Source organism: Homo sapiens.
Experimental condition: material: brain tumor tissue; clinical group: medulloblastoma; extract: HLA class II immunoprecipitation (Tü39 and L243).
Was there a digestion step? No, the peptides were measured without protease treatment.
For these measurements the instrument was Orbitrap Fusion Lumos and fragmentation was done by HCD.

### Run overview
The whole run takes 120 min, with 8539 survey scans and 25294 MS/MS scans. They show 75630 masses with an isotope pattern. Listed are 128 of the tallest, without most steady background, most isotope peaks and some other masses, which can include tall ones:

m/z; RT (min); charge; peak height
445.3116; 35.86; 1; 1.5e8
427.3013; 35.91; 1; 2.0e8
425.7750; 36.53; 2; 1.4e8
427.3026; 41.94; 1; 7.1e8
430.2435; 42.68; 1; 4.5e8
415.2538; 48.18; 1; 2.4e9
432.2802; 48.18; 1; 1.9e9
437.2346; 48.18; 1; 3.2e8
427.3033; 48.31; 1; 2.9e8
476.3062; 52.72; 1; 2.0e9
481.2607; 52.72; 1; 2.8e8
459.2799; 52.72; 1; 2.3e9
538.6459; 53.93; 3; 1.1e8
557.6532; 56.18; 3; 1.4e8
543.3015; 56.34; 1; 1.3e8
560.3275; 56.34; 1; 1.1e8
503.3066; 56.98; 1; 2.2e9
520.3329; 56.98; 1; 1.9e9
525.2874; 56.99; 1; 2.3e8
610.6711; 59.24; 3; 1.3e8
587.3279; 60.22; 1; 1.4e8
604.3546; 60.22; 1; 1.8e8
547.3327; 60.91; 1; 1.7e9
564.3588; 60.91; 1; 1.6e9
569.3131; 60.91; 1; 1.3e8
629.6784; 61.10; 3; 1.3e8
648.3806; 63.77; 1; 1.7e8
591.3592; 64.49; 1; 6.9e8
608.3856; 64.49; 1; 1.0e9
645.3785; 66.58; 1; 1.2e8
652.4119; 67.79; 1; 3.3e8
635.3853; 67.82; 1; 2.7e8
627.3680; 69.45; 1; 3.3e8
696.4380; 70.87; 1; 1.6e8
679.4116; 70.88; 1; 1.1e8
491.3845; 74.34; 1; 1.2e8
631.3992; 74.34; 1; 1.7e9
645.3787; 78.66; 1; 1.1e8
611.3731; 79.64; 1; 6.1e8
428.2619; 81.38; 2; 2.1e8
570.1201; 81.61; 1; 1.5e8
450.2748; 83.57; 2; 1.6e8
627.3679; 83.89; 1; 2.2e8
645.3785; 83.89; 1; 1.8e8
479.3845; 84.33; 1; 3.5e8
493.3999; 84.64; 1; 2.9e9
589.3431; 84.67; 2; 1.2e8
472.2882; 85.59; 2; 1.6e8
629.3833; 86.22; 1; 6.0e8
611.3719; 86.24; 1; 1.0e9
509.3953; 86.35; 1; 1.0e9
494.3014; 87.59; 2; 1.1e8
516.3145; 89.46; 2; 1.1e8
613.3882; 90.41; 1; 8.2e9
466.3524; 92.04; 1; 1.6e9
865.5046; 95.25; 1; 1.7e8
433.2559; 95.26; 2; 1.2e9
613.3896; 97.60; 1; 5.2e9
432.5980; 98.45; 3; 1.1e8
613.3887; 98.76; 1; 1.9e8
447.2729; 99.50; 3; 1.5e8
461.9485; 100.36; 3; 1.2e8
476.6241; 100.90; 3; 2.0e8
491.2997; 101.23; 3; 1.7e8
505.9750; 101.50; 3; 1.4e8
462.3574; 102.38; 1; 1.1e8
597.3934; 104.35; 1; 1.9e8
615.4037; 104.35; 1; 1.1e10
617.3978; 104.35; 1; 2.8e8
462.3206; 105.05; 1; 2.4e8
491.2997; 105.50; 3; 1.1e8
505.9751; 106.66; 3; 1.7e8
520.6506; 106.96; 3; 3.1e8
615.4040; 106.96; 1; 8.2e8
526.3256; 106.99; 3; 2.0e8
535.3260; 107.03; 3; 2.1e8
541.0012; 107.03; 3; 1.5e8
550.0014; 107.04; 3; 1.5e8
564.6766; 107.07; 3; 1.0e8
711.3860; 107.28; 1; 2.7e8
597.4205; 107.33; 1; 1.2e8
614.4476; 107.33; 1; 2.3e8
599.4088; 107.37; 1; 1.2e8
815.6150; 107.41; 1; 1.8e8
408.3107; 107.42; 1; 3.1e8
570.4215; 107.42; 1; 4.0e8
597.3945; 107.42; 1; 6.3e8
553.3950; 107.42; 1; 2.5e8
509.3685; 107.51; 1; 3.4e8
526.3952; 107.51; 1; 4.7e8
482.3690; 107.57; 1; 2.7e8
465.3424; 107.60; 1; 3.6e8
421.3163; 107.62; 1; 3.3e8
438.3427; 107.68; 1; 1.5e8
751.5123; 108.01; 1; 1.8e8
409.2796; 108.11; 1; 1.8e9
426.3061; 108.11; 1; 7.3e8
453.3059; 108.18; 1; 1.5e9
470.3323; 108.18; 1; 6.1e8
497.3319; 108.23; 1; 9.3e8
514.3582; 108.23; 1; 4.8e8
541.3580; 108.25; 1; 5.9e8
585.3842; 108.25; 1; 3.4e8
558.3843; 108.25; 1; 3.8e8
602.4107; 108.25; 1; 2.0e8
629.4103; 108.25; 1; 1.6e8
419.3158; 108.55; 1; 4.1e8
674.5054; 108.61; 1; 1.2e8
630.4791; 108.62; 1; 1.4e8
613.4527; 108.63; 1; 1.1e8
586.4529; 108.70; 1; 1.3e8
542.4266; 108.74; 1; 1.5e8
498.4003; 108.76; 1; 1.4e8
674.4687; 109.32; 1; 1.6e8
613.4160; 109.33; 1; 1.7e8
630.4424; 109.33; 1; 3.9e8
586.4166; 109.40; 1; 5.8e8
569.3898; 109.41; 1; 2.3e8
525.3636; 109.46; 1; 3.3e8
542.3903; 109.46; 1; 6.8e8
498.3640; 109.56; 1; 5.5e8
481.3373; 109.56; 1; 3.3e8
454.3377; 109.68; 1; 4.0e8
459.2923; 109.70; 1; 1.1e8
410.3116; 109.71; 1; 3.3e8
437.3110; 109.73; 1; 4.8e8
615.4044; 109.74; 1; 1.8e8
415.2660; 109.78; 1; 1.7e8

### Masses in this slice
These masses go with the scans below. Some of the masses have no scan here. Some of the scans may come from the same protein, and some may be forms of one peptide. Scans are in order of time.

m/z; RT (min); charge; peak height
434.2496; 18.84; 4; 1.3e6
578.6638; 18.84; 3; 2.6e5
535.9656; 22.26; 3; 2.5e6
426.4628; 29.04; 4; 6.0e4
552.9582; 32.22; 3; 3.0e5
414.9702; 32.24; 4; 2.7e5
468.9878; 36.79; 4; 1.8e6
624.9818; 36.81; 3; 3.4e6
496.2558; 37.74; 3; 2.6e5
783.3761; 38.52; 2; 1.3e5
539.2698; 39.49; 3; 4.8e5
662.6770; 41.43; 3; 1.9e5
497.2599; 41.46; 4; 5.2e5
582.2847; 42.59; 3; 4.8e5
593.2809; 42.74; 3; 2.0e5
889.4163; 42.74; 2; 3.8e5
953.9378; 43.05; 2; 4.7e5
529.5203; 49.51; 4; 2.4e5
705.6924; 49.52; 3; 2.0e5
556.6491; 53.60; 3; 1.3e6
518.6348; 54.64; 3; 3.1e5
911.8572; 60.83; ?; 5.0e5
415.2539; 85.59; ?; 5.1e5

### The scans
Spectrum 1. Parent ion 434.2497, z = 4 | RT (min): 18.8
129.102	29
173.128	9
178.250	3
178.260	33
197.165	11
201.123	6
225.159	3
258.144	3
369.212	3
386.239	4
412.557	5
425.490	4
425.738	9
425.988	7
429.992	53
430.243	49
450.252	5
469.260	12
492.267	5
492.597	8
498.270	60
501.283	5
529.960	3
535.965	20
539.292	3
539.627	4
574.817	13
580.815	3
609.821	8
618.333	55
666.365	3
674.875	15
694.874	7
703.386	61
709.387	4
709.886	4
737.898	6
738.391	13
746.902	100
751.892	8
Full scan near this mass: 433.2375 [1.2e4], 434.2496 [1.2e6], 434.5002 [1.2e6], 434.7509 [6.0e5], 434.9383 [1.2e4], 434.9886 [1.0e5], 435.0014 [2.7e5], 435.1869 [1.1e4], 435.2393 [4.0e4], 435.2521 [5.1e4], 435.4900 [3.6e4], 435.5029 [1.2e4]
Plausible peptides: {"KLSGLSFKRNRKEGGG": 0.90}
From: MARCKS-related protein (MARCKSL1, P49006)
Peak identities:
LS-CO internal: 173.128
LS internal: 201.123
b2-NH3: 225.159
KE internal: 258.144
b4-NH3: 369.212
b4: 386.239
y11^3: 412.557
precursor-NH3^4: 429.992
precursor-NH3^4 13C: 430.243
y12^3: 450.252
y13^3: 469.260
y14^3: 498.270
y9^2: 501.283
y15^3: 535.965
y10^2: 574.817
y11-NH3^2: 609.821
y11^2: 618.333
y12-NH3^2: 666.365
y12^2: 674.875
y13-NH3^2: 694.874
y13^2: 703.386
y14-H2O^2: 737.898
y14-NH3^2: 738.391
y14^2: 746.902

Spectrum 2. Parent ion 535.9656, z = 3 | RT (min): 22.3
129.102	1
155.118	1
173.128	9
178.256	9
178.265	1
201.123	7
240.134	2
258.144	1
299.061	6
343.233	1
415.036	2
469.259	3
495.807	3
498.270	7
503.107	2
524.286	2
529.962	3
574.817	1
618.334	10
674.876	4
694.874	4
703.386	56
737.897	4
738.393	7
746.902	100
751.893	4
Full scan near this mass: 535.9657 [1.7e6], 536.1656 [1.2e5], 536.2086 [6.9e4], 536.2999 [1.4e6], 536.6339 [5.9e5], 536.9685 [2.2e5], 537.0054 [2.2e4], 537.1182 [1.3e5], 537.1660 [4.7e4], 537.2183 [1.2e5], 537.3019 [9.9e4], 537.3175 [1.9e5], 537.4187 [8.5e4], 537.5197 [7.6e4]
Against scan 1, this peptide measures about 128.09 Da lighter. The peaks in common include that scan's y10^2, y11^2, y12^2, y13^2, y13^3, y14^2 and y14^3. Moved by the same mass: that scan's b4 to 258.144 (b3 here).
Plausible peptides: {"LSGLSFKRNRKEGGG": 0.90}
From: MARCKS-related protein (MARCKSL1, P49006)
Peak identities:
a2: 173.128
b2: 201.123
b3-H2O: 240.134
b3: 258.144
y13^3: 469.259
y14^3: 498.270
precursor-H2O^3: 529.962
y10^2: 574.817
y11^2: 618.334
y12^2: 674.876
y13-NH3^2: 694.874
y13^2: 703.386
y14-H2O^2: 737.897
y14-NH3^2: 738.393
y14^2: 746.902

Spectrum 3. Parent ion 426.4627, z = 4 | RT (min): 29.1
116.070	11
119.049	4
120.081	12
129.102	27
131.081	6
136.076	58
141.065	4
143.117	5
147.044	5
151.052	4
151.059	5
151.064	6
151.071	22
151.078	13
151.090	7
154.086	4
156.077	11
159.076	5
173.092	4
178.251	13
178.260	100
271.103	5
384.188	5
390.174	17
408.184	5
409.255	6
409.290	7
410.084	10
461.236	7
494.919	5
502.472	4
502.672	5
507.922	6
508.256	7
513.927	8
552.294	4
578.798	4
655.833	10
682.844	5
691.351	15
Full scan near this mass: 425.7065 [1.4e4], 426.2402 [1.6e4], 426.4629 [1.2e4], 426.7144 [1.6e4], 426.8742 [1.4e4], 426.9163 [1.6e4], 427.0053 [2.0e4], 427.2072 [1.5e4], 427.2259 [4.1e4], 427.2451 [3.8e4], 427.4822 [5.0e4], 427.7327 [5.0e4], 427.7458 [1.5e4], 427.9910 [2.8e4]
Plausible peptides: {"YGTAGFRTKAEHLDH": 0.99}
From: Phosphoacetylglucosamine mutase (PGM3, O95394)
Peak identities:
imm. F: 120.081
imm. Y: 136.076
y1: 156.077
y2: 271.103
y3: 384.188
y12^3: 461.236
y13^3: 494.919
y14^3: 513.927
y11^2: 655.833
y12-NH3^2: 682.844
y12^2: 691.351

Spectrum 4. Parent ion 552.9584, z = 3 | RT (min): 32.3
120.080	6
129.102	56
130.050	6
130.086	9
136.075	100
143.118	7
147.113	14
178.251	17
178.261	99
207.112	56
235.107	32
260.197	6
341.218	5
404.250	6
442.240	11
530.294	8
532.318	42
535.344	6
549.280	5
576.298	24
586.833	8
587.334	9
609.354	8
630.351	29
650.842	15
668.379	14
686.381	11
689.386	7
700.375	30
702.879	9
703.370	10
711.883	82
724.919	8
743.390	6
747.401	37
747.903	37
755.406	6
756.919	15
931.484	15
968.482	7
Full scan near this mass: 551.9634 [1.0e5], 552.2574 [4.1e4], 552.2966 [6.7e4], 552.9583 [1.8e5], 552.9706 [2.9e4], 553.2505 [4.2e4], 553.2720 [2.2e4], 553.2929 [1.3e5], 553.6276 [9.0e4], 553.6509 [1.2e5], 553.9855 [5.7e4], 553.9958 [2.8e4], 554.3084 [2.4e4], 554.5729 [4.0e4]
Plausible peptides: {"YAYSLKNQIGDKEK": 0.99}
From: Endoplasmic reticulum chaperone BiP (HSPA5, P11021)
Peak identities:
y1-H2O: 129.102
y1-NH3: 130.086
imm. Y: 136.075
y1: 147.113
a2: 207.112
b2: 235.107
y3: 404.250
y9^2: 530.294
y5: 576.298
y10^2: 586.833
y10^2 13C: 587.334
y11^2: 630.351
y6: 689.386
y12-H2O^2: 702.879
y12-NH3^2: 703.370
y12^2: 711.883
y13^2: 747.401
y13^2 13C: 747.903
y8: 931.484
b8: 968.482

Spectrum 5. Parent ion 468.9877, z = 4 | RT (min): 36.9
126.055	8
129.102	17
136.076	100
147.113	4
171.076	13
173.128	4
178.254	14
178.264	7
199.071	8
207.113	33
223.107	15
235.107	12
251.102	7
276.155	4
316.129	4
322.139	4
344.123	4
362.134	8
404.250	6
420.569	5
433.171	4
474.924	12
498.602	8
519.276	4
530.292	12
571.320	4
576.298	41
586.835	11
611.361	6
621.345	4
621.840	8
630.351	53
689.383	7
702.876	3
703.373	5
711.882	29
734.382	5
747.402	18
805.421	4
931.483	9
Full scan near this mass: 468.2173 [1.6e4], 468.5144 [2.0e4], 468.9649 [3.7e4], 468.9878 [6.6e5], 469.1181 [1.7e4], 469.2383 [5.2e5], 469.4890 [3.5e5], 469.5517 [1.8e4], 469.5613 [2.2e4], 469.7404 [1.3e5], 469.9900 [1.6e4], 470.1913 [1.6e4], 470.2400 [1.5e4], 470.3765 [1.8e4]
Against scan 4, this peptide measures about 216.07 Da heavier. Shared peaks include that scan's y5, y6, y8, y9^2, y10^2, y11^2, y12^2 and y13^2.
Plausible peptides: {"ESYAYSLKNQIGDKEK": 0.99}
From: Endoplasmic reticulum chaperone BiP (HSPA5, P11021)
Peak identities:
y1-H2O: 129.102
imm. Y: 136.076
y1: 147.113
b2-H2O: 199.071
YA-CO internal: 207.113
SY-CO internal: 223.107
YA internal: 235.107
SY internal: 251.102
y2: 276.155
SYA internal: 322.139
b3-H2O: 362.134
y3: 404.250
y11^3: 420.569
b4-H2O: 433.171
y12^3: 474.924
y13^3: 498.602
y4: 519.276
y9^2: 530.292
y5: 576.298
y10^2: 586.835
y11-H2O^2: 621.345
y11-NH3^2: 621.840
y11^2: 630.351
y6: 689.383
y12-H2O^2: 702.876
y12-NH3^2: 703.373
y12^2: 711.882
y13^2: 747.402
y8: 931.483

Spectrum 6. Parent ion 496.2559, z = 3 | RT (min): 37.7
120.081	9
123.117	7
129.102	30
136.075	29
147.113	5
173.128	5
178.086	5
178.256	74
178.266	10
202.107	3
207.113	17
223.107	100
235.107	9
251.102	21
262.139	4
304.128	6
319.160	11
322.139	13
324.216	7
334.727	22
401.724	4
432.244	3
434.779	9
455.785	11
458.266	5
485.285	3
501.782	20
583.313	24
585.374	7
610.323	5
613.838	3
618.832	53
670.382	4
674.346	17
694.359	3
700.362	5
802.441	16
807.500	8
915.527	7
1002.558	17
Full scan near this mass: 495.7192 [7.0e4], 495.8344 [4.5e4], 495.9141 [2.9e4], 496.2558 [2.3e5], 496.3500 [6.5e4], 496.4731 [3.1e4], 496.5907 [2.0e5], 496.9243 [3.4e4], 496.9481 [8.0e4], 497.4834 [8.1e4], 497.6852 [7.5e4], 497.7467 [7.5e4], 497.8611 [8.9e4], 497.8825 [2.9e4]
Plausible peptides: {"SYAYSLKNQIGDK": 0.99}
From: Endoplasmic reticulum chaperone BiP (HSPA5, P11021)
Peak identities:
y1-H2O: 129.102
imm. Y: 136.075
y1: 147.113
YA-CO internal: 207.113
a2: 223.107
YA internal: 235.107
b2: 251.102
y2: 262.139
b3-H2O: 304.128
y3: 319.160
b3: 322.139
y7^2: 401.724
y4: 432.244
y8^2: 458.266
y9^2: 501.782
y10^2: 583.313
y11-NH3^2: 610.323
y11^2: 618.832
y6: 674.346
y12^2: 700.362
y7: 802.441
y8: 915.527
y9: 1002.558

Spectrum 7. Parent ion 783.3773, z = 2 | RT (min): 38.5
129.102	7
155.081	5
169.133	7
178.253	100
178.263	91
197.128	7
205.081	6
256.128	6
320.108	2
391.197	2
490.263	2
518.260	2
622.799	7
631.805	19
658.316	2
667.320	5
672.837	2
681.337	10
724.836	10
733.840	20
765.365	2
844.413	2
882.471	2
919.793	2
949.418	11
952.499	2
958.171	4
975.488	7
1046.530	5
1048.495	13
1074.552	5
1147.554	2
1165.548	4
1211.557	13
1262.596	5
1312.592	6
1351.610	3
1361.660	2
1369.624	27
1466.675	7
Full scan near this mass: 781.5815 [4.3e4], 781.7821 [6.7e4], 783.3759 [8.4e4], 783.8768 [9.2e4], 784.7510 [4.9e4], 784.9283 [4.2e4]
Plausible peptides: {"VPGTYVTRAEATDAD": 0.99}
From: Cadherin-15 (CDH15, P55291)
Peak identities:
a2: 169.133
b2: 197.128
y2: 205.081
PGT internal: 256.128
y3: 320.108
a5: 490.263
b5: 518.260
b13^2: 681.337
y14-H2O^2: 724.836
y14^2: 733.840
y9: 949.418
y10: 1048.495
b10: 1074.552
y11: 1211.557
y12: 1312.592
y13-H2O: 1351.610
b13: 1361.660
y13: 1369.624
y14: 1466.675

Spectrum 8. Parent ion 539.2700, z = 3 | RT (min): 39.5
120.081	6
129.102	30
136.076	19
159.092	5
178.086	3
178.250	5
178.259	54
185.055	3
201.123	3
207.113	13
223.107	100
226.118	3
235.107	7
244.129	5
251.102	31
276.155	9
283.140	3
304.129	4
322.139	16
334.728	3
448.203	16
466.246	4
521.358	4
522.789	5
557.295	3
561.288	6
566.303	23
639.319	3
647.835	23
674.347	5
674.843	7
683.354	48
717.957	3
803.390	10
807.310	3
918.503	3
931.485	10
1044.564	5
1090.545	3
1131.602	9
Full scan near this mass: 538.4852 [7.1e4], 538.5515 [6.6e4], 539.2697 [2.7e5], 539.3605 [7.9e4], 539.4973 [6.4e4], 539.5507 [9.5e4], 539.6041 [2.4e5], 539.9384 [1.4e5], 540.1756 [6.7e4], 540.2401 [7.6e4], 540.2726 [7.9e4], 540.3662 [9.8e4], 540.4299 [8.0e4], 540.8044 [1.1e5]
Relative to scan 6, this peptide measures about 129.04 Da heavier. Recurring here: scan 6's b2 and b3. Shifted by that mass: scan 6's y1 to 276.155 (y2 here), y3 to 448.203 (y4 here), y4 to 561.288 (y5 here), y6 to 803.390 (y7 here), y7 to 931.485 (y8 here).
Plausible peptides: {"SYAYSLKNQIGDKE": 0.99}
From: Endoplasmic reticulum chaperone BiP (HSPA5, P11021)
Peak identities:
imm. Y: 136.076
SL internal: 201.123
YA-CO internal: 207.113
a2: 223.107
YA internal: 235.107
DK internal: 244.129
b2: 251.102
y2: 276.155
b3-H2O: 304.129
b3: 322.139
y4: 448.203
y8^2: 466.246
y9^2: 522.789
y10-H2O^2: 557.295
y5: 561.288
y10^2: 566.303
y11-NH3^2: 639.319
y11^2: 647.835
y12-H2O^2: 674.347
y12-NH3^2: 674.843
y12^2: 683.354
y7: 803.390
y8: 931.485
y9: 1044.564
y10: 1131.602

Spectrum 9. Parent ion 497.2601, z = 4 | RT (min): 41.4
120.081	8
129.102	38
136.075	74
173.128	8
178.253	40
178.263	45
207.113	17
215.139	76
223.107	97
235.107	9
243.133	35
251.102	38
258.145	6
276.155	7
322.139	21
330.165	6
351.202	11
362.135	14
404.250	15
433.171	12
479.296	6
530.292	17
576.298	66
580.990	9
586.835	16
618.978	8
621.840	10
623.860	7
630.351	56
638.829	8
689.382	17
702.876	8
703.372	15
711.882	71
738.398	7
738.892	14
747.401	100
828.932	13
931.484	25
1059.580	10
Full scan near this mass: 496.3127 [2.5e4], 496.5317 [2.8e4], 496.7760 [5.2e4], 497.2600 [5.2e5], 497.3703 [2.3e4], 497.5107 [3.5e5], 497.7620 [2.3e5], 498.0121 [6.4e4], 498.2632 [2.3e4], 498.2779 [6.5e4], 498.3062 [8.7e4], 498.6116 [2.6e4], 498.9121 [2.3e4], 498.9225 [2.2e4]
Relative to scan 5, the neutral mass is about 113.09 Da heavier. Shared peaks include that scan's y5, y6, y8, y9^2, y10^2, y11^2, y12^2 and y13^2.
Plausible peptides: {"LESYAYSLKNQIGDKEK": 0.99}
From: Endoplasmic reticulum chaperone BiP (HSPA5, P11021)
Peak identities:
y1-H2O: 129.102
imm. Y: 136.075
YA-CO internal: 207.113
a2: 215.139
SY-CO internal: 223.107
YA internal: 235.107
b2: 243.133
SY internal: 251.102
y2-H2O: 258.145
y2: 276.155
SYA internal: 322.139
b3: 330.165
y3: 404.250
y9^2: 530.292
y5: 576.298
y10^2: 586.835
y11-NH3^2: 621.840
y11^2: 630.351
y6: 689.382
y12-H2O^2: 702.876
y12-NH3^2: 703.372
y12^2: 711.882
y13-H2O^2: 738.398
y13-NH3^2: 738.892
y13^2: 747.401
y14^2: 828.932
y8: 931.484
y9: 1059.580

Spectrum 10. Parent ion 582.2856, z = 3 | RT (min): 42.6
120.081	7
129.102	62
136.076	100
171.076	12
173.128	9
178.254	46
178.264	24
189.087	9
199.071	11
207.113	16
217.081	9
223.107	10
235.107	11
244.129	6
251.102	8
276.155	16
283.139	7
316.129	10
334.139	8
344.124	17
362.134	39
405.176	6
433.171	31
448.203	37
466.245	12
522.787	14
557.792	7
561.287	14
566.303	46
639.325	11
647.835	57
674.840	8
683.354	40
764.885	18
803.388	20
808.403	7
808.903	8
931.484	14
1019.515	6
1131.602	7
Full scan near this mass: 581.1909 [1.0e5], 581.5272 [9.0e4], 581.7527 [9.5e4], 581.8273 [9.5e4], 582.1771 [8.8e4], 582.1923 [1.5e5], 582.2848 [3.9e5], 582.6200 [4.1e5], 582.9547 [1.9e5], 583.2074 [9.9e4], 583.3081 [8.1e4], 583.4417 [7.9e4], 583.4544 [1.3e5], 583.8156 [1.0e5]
Compared with scan 5, this peptide measures about 128.09 Da lighter. Shifted by that mass, divided by the ion's charge: scan 5's y3 to 276.155 (y2 here), y5 to 448.203 (y4 here), y6 to 561.287 (y5 here), y8 to 803.388 (y7 here), y9^2 to 466.245 (y8^2 here).
Plausible peptides: {"ESYAYSLKNQIGDKE": 0.99}
From: Endoplasmic reticulum chaperone BiP (HSPA5, P11021)
Peak identities:
imm. Y: 136.076
a2: 189.087
b2-H2O: 199.071
YA-CO internal: 207.113
b2: 217.081
SY-CO internal: 223.107
YA internal: 235.107
DK internal: 244.129
SY internal: 251.102
y2: 276.155
b3-H2O: 362.134
b4-H2O: 433.171
y4: 448.203
y8^2: 466.245
y9^2: 522.787
y10-NH3^2: 557.792
y5: 561.287
y10^2: 566.303
y11-NH3^2: 639.325
y11^2: 647.835
y12-NH3^2: 674.840
y12^2: 683.354
y13^2: 764.885
y7: 803.388
y14^2: 808.403
y14^2 13C: 808.903
y8: 931.484
y10: 1131.602

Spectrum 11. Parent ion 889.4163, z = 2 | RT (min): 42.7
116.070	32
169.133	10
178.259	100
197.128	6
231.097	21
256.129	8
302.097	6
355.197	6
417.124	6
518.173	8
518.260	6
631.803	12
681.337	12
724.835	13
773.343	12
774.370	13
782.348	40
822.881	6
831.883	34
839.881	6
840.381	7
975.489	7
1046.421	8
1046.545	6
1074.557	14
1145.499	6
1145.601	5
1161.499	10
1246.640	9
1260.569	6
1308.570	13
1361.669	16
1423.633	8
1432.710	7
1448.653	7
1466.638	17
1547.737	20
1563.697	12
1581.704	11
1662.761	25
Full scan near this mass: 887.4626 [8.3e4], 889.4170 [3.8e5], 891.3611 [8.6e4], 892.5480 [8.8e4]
Against scan 7, this peptide measures about 212.08 Da heavier. The peaks in common include that scan's b2, b5, b10, b13 and b13^2. Shifted by that mass, divided by the ion's charge: that scan's y9 to 1161.499 (y11 here), y10 to 1260.569 (y12 here), y11 to 1423.633 (y13 here), y13 to 1581.704 (y15 here), y14^2 to 839.881 (y16^2 here).
Plausible peptides: {"VPGTYVTRAEATDADDP": 0.99}
From: Cadherin-15 (CDH15, P55291)
Peak identities:
y1: 116.070
a2: 169.133
b2: 197.128
y2: 231.097
PGT internal: 256.129
DAD internal: 302.097
b4: 355.197
DADD internal: 417.124
b5: 518.260
b13^2: 681.337
b15^2: 774.370
y15-H2O^2: 782.348
b16-H2O^2: 822.881
b16^2: 831.883
y16^2: 839.881
y16^2 13C: 840.381
b10: 1074.557
b11: 1145.601
y11: 1161.499
b12: 1246.640
y12: 1260.569
b13: 1361.669
y13: 1423.633
b14: 1432.710
b15: 1547.737
y15-H2O: 1563.697
y15: 1581.704
b16: 1662.761

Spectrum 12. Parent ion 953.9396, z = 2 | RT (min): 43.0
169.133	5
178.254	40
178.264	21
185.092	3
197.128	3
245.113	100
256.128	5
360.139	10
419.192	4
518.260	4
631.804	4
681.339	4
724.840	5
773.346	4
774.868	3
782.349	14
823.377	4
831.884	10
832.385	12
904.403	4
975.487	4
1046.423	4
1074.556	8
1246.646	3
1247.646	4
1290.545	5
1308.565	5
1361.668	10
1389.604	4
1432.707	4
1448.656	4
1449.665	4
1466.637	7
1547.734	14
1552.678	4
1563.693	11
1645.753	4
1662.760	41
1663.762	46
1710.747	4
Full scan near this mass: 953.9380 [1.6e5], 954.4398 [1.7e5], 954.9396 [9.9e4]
Compared with scan 11, the neutral mass is about 129.05 Da heavier. Shared peaks include scan 11's b10, b12, b13, b13^2, b14, b15, b16 and b16^2. Moved by the same mass: scan 11's y1 to 245.113 (y2 here), y2 to 360.139 (y3 here), y11 to 1290.545 (y12 here), y12 to 1389.604 (y13 here), y13 to 1552.678 (y14 here).
Plausible peptides: {"VPGTYVTRAEATDADDPE": 0.99}
From: Cadherin-15 (CDH15, P55291)
Peak identities:
a2: 169.133
b2: 197.128
y2: 245.113
PGT internal: 256.128
y3: 360.139
PGTY internal: 419.192
b5: 518.260
b13^2: 681.339
b16-NH3^2: 823.377
b16^2: 831.884
b16^2 13C: 832.385
y17^2: 904.403
b10: 1074.556
b12: 1246.646
b12 13C: 1247.646
y12: 1290.545
b13: 1361.668
y13: 1389.604
b14: 1432.707
b15: 1547.734
y14: 1552.678
b16: 1662.760
b16 13C: 1663.762
y16: 1710.747

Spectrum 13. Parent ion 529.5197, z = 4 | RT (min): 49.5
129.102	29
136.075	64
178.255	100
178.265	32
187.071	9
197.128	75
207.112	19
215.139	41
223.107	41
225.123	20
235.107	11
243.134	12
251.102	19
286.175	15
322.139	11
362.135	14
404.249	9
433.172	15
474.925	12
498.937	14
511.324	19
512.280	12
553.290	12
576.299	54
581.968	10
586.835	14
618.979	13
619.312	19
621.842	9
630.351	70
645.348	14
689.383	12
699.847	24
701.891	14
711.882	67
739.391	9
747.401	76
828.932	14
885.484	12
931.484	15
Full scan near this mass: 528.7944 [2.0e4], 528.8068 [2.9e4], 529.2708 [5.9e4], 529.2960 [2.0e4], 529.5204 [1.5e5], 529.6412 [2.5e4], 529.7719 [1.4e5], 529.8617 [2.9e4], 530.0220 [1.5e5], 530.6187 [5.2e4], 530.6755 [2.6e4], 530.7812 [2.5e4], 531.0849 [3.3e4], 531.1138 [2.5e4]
Relative to scan 9, this peptide measures about 129.04 Da heavier. Recurring here: scan 9's y5, y6, y8, y10^2, y11^2, y12^2, y13^2 and y14^2.
Plausible peptides: {"ELESYAYSLKNQIGDKEK": 0.99}
From: Endoplasmic reticulum chaperone BiP (HSPA5, P11021)
Peak identities:
y1-H2O: 129.102
imm. Y: 136.075
YA-CO internal: 207.112
a2: 215.139
SY-CO internal: 223.107
b2-H2O: 225.123
YA internal: 235.107
b2: 243.134
SY internal: 251.102
SYA internal: 322.139
y3: 404.249
y12^3: 474.925
y5: 576.299
y15^3: 581.968
y10^2: 586.835
y11-NH3^2: 621.842
y11^2: 630.351
y6: 689.383
y12^2: 711.882
y13^2: 747.401
y14^2: 828.932
y8: 931.484

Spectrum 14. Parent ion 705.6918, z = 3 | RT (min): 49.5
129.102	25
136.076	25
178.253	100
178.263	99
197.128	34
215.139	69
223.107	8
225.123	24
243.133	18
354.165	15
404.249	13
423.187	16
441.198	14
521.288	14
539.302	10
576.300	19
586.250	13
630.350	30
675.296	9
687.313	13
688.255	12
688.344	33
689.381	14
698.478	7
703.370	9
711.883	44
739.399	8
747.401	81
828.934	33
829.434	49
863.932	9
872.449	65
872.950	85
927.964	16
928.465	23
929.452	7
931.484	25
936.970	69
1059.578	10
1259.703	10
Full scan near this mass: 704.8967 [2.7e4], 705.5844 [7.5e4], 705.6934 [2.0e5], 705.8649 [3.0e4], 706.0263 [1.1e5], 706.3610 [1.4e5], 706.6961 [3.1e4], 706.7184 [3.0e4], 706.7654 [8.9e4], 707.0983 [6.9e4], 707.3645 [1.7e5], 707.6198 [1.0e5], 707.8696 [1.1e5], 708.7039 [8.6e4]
The same neutral mass as scan 13, in a different charge state and at about the same time. The peaks in common include that scan's y3, y5, y6, y8, y11^2, y12^2, y13^2 and y14^2.
Plausible peptides: {"ELESYAYSLKNQIGDKEK": 0.99}
From: Endoplasmic reticulum chaperone BiP (HSPA5, P11021)
Peak identities:
y1-H2O: 129.102
imm. Y: 136.076
a2: 215.139
b2-H2O: 225.123
b2: 243.133
b3-H2O: 354.165
y3: 404.249
b4-H2O: 441.198
y9-H2O^2: 521.288
y5: 576.300
y11^2: 630.350
b6-H2O: 675.296
y6: 689.381
y12-NH3^2: 703.370
y12^2: 711.883
y13^2: 747.401
y14^2: 828.934
y14^2 13C: 829.434
y15-NH3^2: 863.932
y15^2: 872.449
y15^2 13C: 872.950
y16-H2O^2: 927.964
y16-NH3^2: 928.465
y8: 931.484
y16^2: 936.970
y9: 1059.578
y11: 1259.703

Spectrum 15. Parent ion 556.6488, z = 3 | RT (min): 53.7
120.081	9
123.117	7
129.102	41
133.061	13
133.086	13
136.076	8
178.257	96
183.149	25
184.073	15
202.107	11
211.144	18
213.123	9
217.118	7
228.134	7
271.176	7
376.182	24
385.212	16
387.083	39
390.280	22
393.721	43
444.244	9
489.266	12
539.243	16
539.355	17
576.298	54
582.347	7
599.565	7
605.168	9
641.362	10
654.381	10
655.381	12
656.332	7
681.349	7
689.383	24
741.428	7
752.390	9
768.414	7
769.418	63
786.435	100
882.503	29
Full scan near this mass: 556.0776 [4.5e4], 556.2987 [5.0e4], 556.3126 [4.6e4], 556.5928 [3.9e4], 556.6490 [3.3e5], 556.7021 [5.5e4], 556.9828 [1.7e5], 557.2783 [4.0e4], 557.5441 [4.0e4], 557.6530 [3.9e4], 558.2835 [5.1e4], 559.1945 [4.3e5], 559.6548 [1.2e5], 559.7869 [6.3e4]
Plausible peptides: {"INDKVAQLPLSLKDN": 0.99}
From: Neuronal pentraxin receptor (NPTXR, O95502)
Peak identities:
y1: 133.061
LP-CO internal: 183.149
LP internal: 211.144
b2: 228.134
y3: 376.182
b7^2: 385.212
y7^2: 393.721
SLKD internal: 444.244
y4: 489.266
PLSLK internal: 539.355
y5: 576.298
b6: 641.362
y12-H2O^2: 654.381
y6: 689.383
a7: 741.428
b7-NH3: 752.390
b7: 769.418
y7: 786.435
b8: 882.503

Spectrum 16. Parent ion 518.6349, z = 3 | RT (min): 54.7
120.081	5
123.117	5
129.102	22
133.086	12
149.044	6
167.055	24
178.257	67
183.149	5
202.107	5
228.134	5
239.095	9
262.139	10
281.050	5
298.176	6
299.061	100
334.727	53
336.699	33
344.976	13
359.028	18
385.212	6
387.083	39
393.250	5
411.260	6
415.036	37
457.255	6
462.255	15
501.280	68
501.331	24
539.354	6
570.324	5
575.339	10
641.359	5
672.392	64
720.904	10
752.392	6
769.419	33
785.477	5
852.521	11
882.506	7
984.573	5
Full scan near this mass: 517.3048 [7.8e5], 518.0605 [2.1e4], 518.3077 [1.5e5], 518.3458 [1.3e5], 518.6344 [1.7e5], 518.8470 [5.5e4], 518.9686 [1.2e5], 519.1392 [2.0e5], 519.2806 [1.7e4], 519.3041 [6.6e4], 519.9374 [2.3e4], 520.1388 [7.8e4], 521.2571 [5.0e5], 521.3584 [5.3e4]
Against scan 15, this peptide measures about 114.04 Da lighter. Shared peaks include scan 15's b2, b6, b7, b7^2 and b8. Moved by the same mass, divided by the ion's charge: scan 15's y3 to 262.139 (y2 here), y5 to 462.255 (y4 here), y6 to 575.339 (y5 here), y7 to 672.392 (y6 here), y7^2 to 336.699 (y6^2 here).
Plausible peptides: {"INDKVAQLPLSLKD": 0.99}
From: Neuronal pentraxin receptor (NPTXR, O95502)
Peak identities:
b2: 228.134
y2: 262.139
PLS internal: 298.176
y6^2: 336.699
b7^2: 385.212
LPLS internal: 411.260
y4: 462.255
PLSLK internal: 539.354
b5: 570.324
y5: 575.339
b6: 641.359
y6: 672.392
y13^2: 720.904
b7-NH3: 752.392
b7: 769.419
y7: 785.477
b8: 882.506
y9: 984.573

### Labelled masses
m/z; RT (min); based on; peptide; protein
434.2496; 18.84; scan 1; KLSGLSFKRNRKEGGG; MARCKSL1
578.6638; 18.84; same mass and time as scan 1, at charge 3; KLSGLSFKRNRKEGGG; MARCKSL1
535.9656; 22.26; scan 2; LSGLSFKRNRKEGGG; MARCKSL1
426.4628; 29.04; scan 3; YGTAGFRTKAEHLDH; PGM3
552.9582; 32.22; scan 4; YAYSLKNQIGDKEK; HSPA5
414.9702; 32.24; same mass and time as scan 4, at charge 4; YAYSLKNQIGDKEK; HSPA5
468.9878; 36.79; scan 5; ESYAYSLKNQIGDKEK; HSPA5
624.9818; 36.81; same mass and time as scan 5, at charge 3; ESYAYSLKNQIGDKEK; HSPA5
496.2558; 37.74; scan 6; SYAYSLKNQIGDK; HSPA5
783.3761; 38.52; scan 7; VPGTYVTRAEATDAD; CDH15
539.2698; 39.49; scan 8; SYAYSLKNQIGDKE; HSPA5
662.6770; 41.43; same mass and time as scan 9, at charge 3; LESYAYSLKNQIGDKEK; HSPA5
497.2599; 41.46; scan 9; LESYAYSLKNQIGDKEK; HSPA5
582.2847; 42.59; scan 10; ESYAYSLKNQIGDKE; HSPA5
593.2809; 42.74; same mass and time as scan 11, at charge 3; VPGTYVTRAEATDADDP; CDH15
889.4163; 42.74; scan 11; VPGTYVTRAEATDADDP; CDH15
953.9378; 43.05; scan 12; VPGTYVTRAEATDADDPE; CDH15
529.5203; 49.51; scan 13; ELESYAYSLKNQIGDKEK; HSPA5
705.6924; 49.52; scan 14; ELESYAYSLKNQIGDKEK; HSPA5
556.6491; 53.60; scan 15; INDKVAQLPLSLKDN; NPTXR
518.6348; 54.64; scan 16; INDKVAQLPLSLKD; NPTXR
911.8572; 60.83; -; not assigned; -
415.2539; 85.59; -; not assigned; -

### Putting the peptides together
- Scans 1 and 2: 2 peptides of MARCKS-related protein (MARCKSL1, P49006). These scans cover residues 99-114 of its 195 residues.
- Scans 4, 5, 6, 8, 9, 10, 13 and 14: 7 peptides of Endoplasmic reticulum chaperone BiP (HSPA5, P11021). These scans cover residues 564-581 of its 654 residues.
- Scans 7, 11 and 12: 3 peptides of Cadherin-15 (CDH15, P55291). These scans cover residues 166-183 of its 814 residues.
- Scans 15 and 16: 2 peptides of Neuronal pentraxin receptor (NPTXR, O95502). These scans cover residues 363-377 of its 500 residues.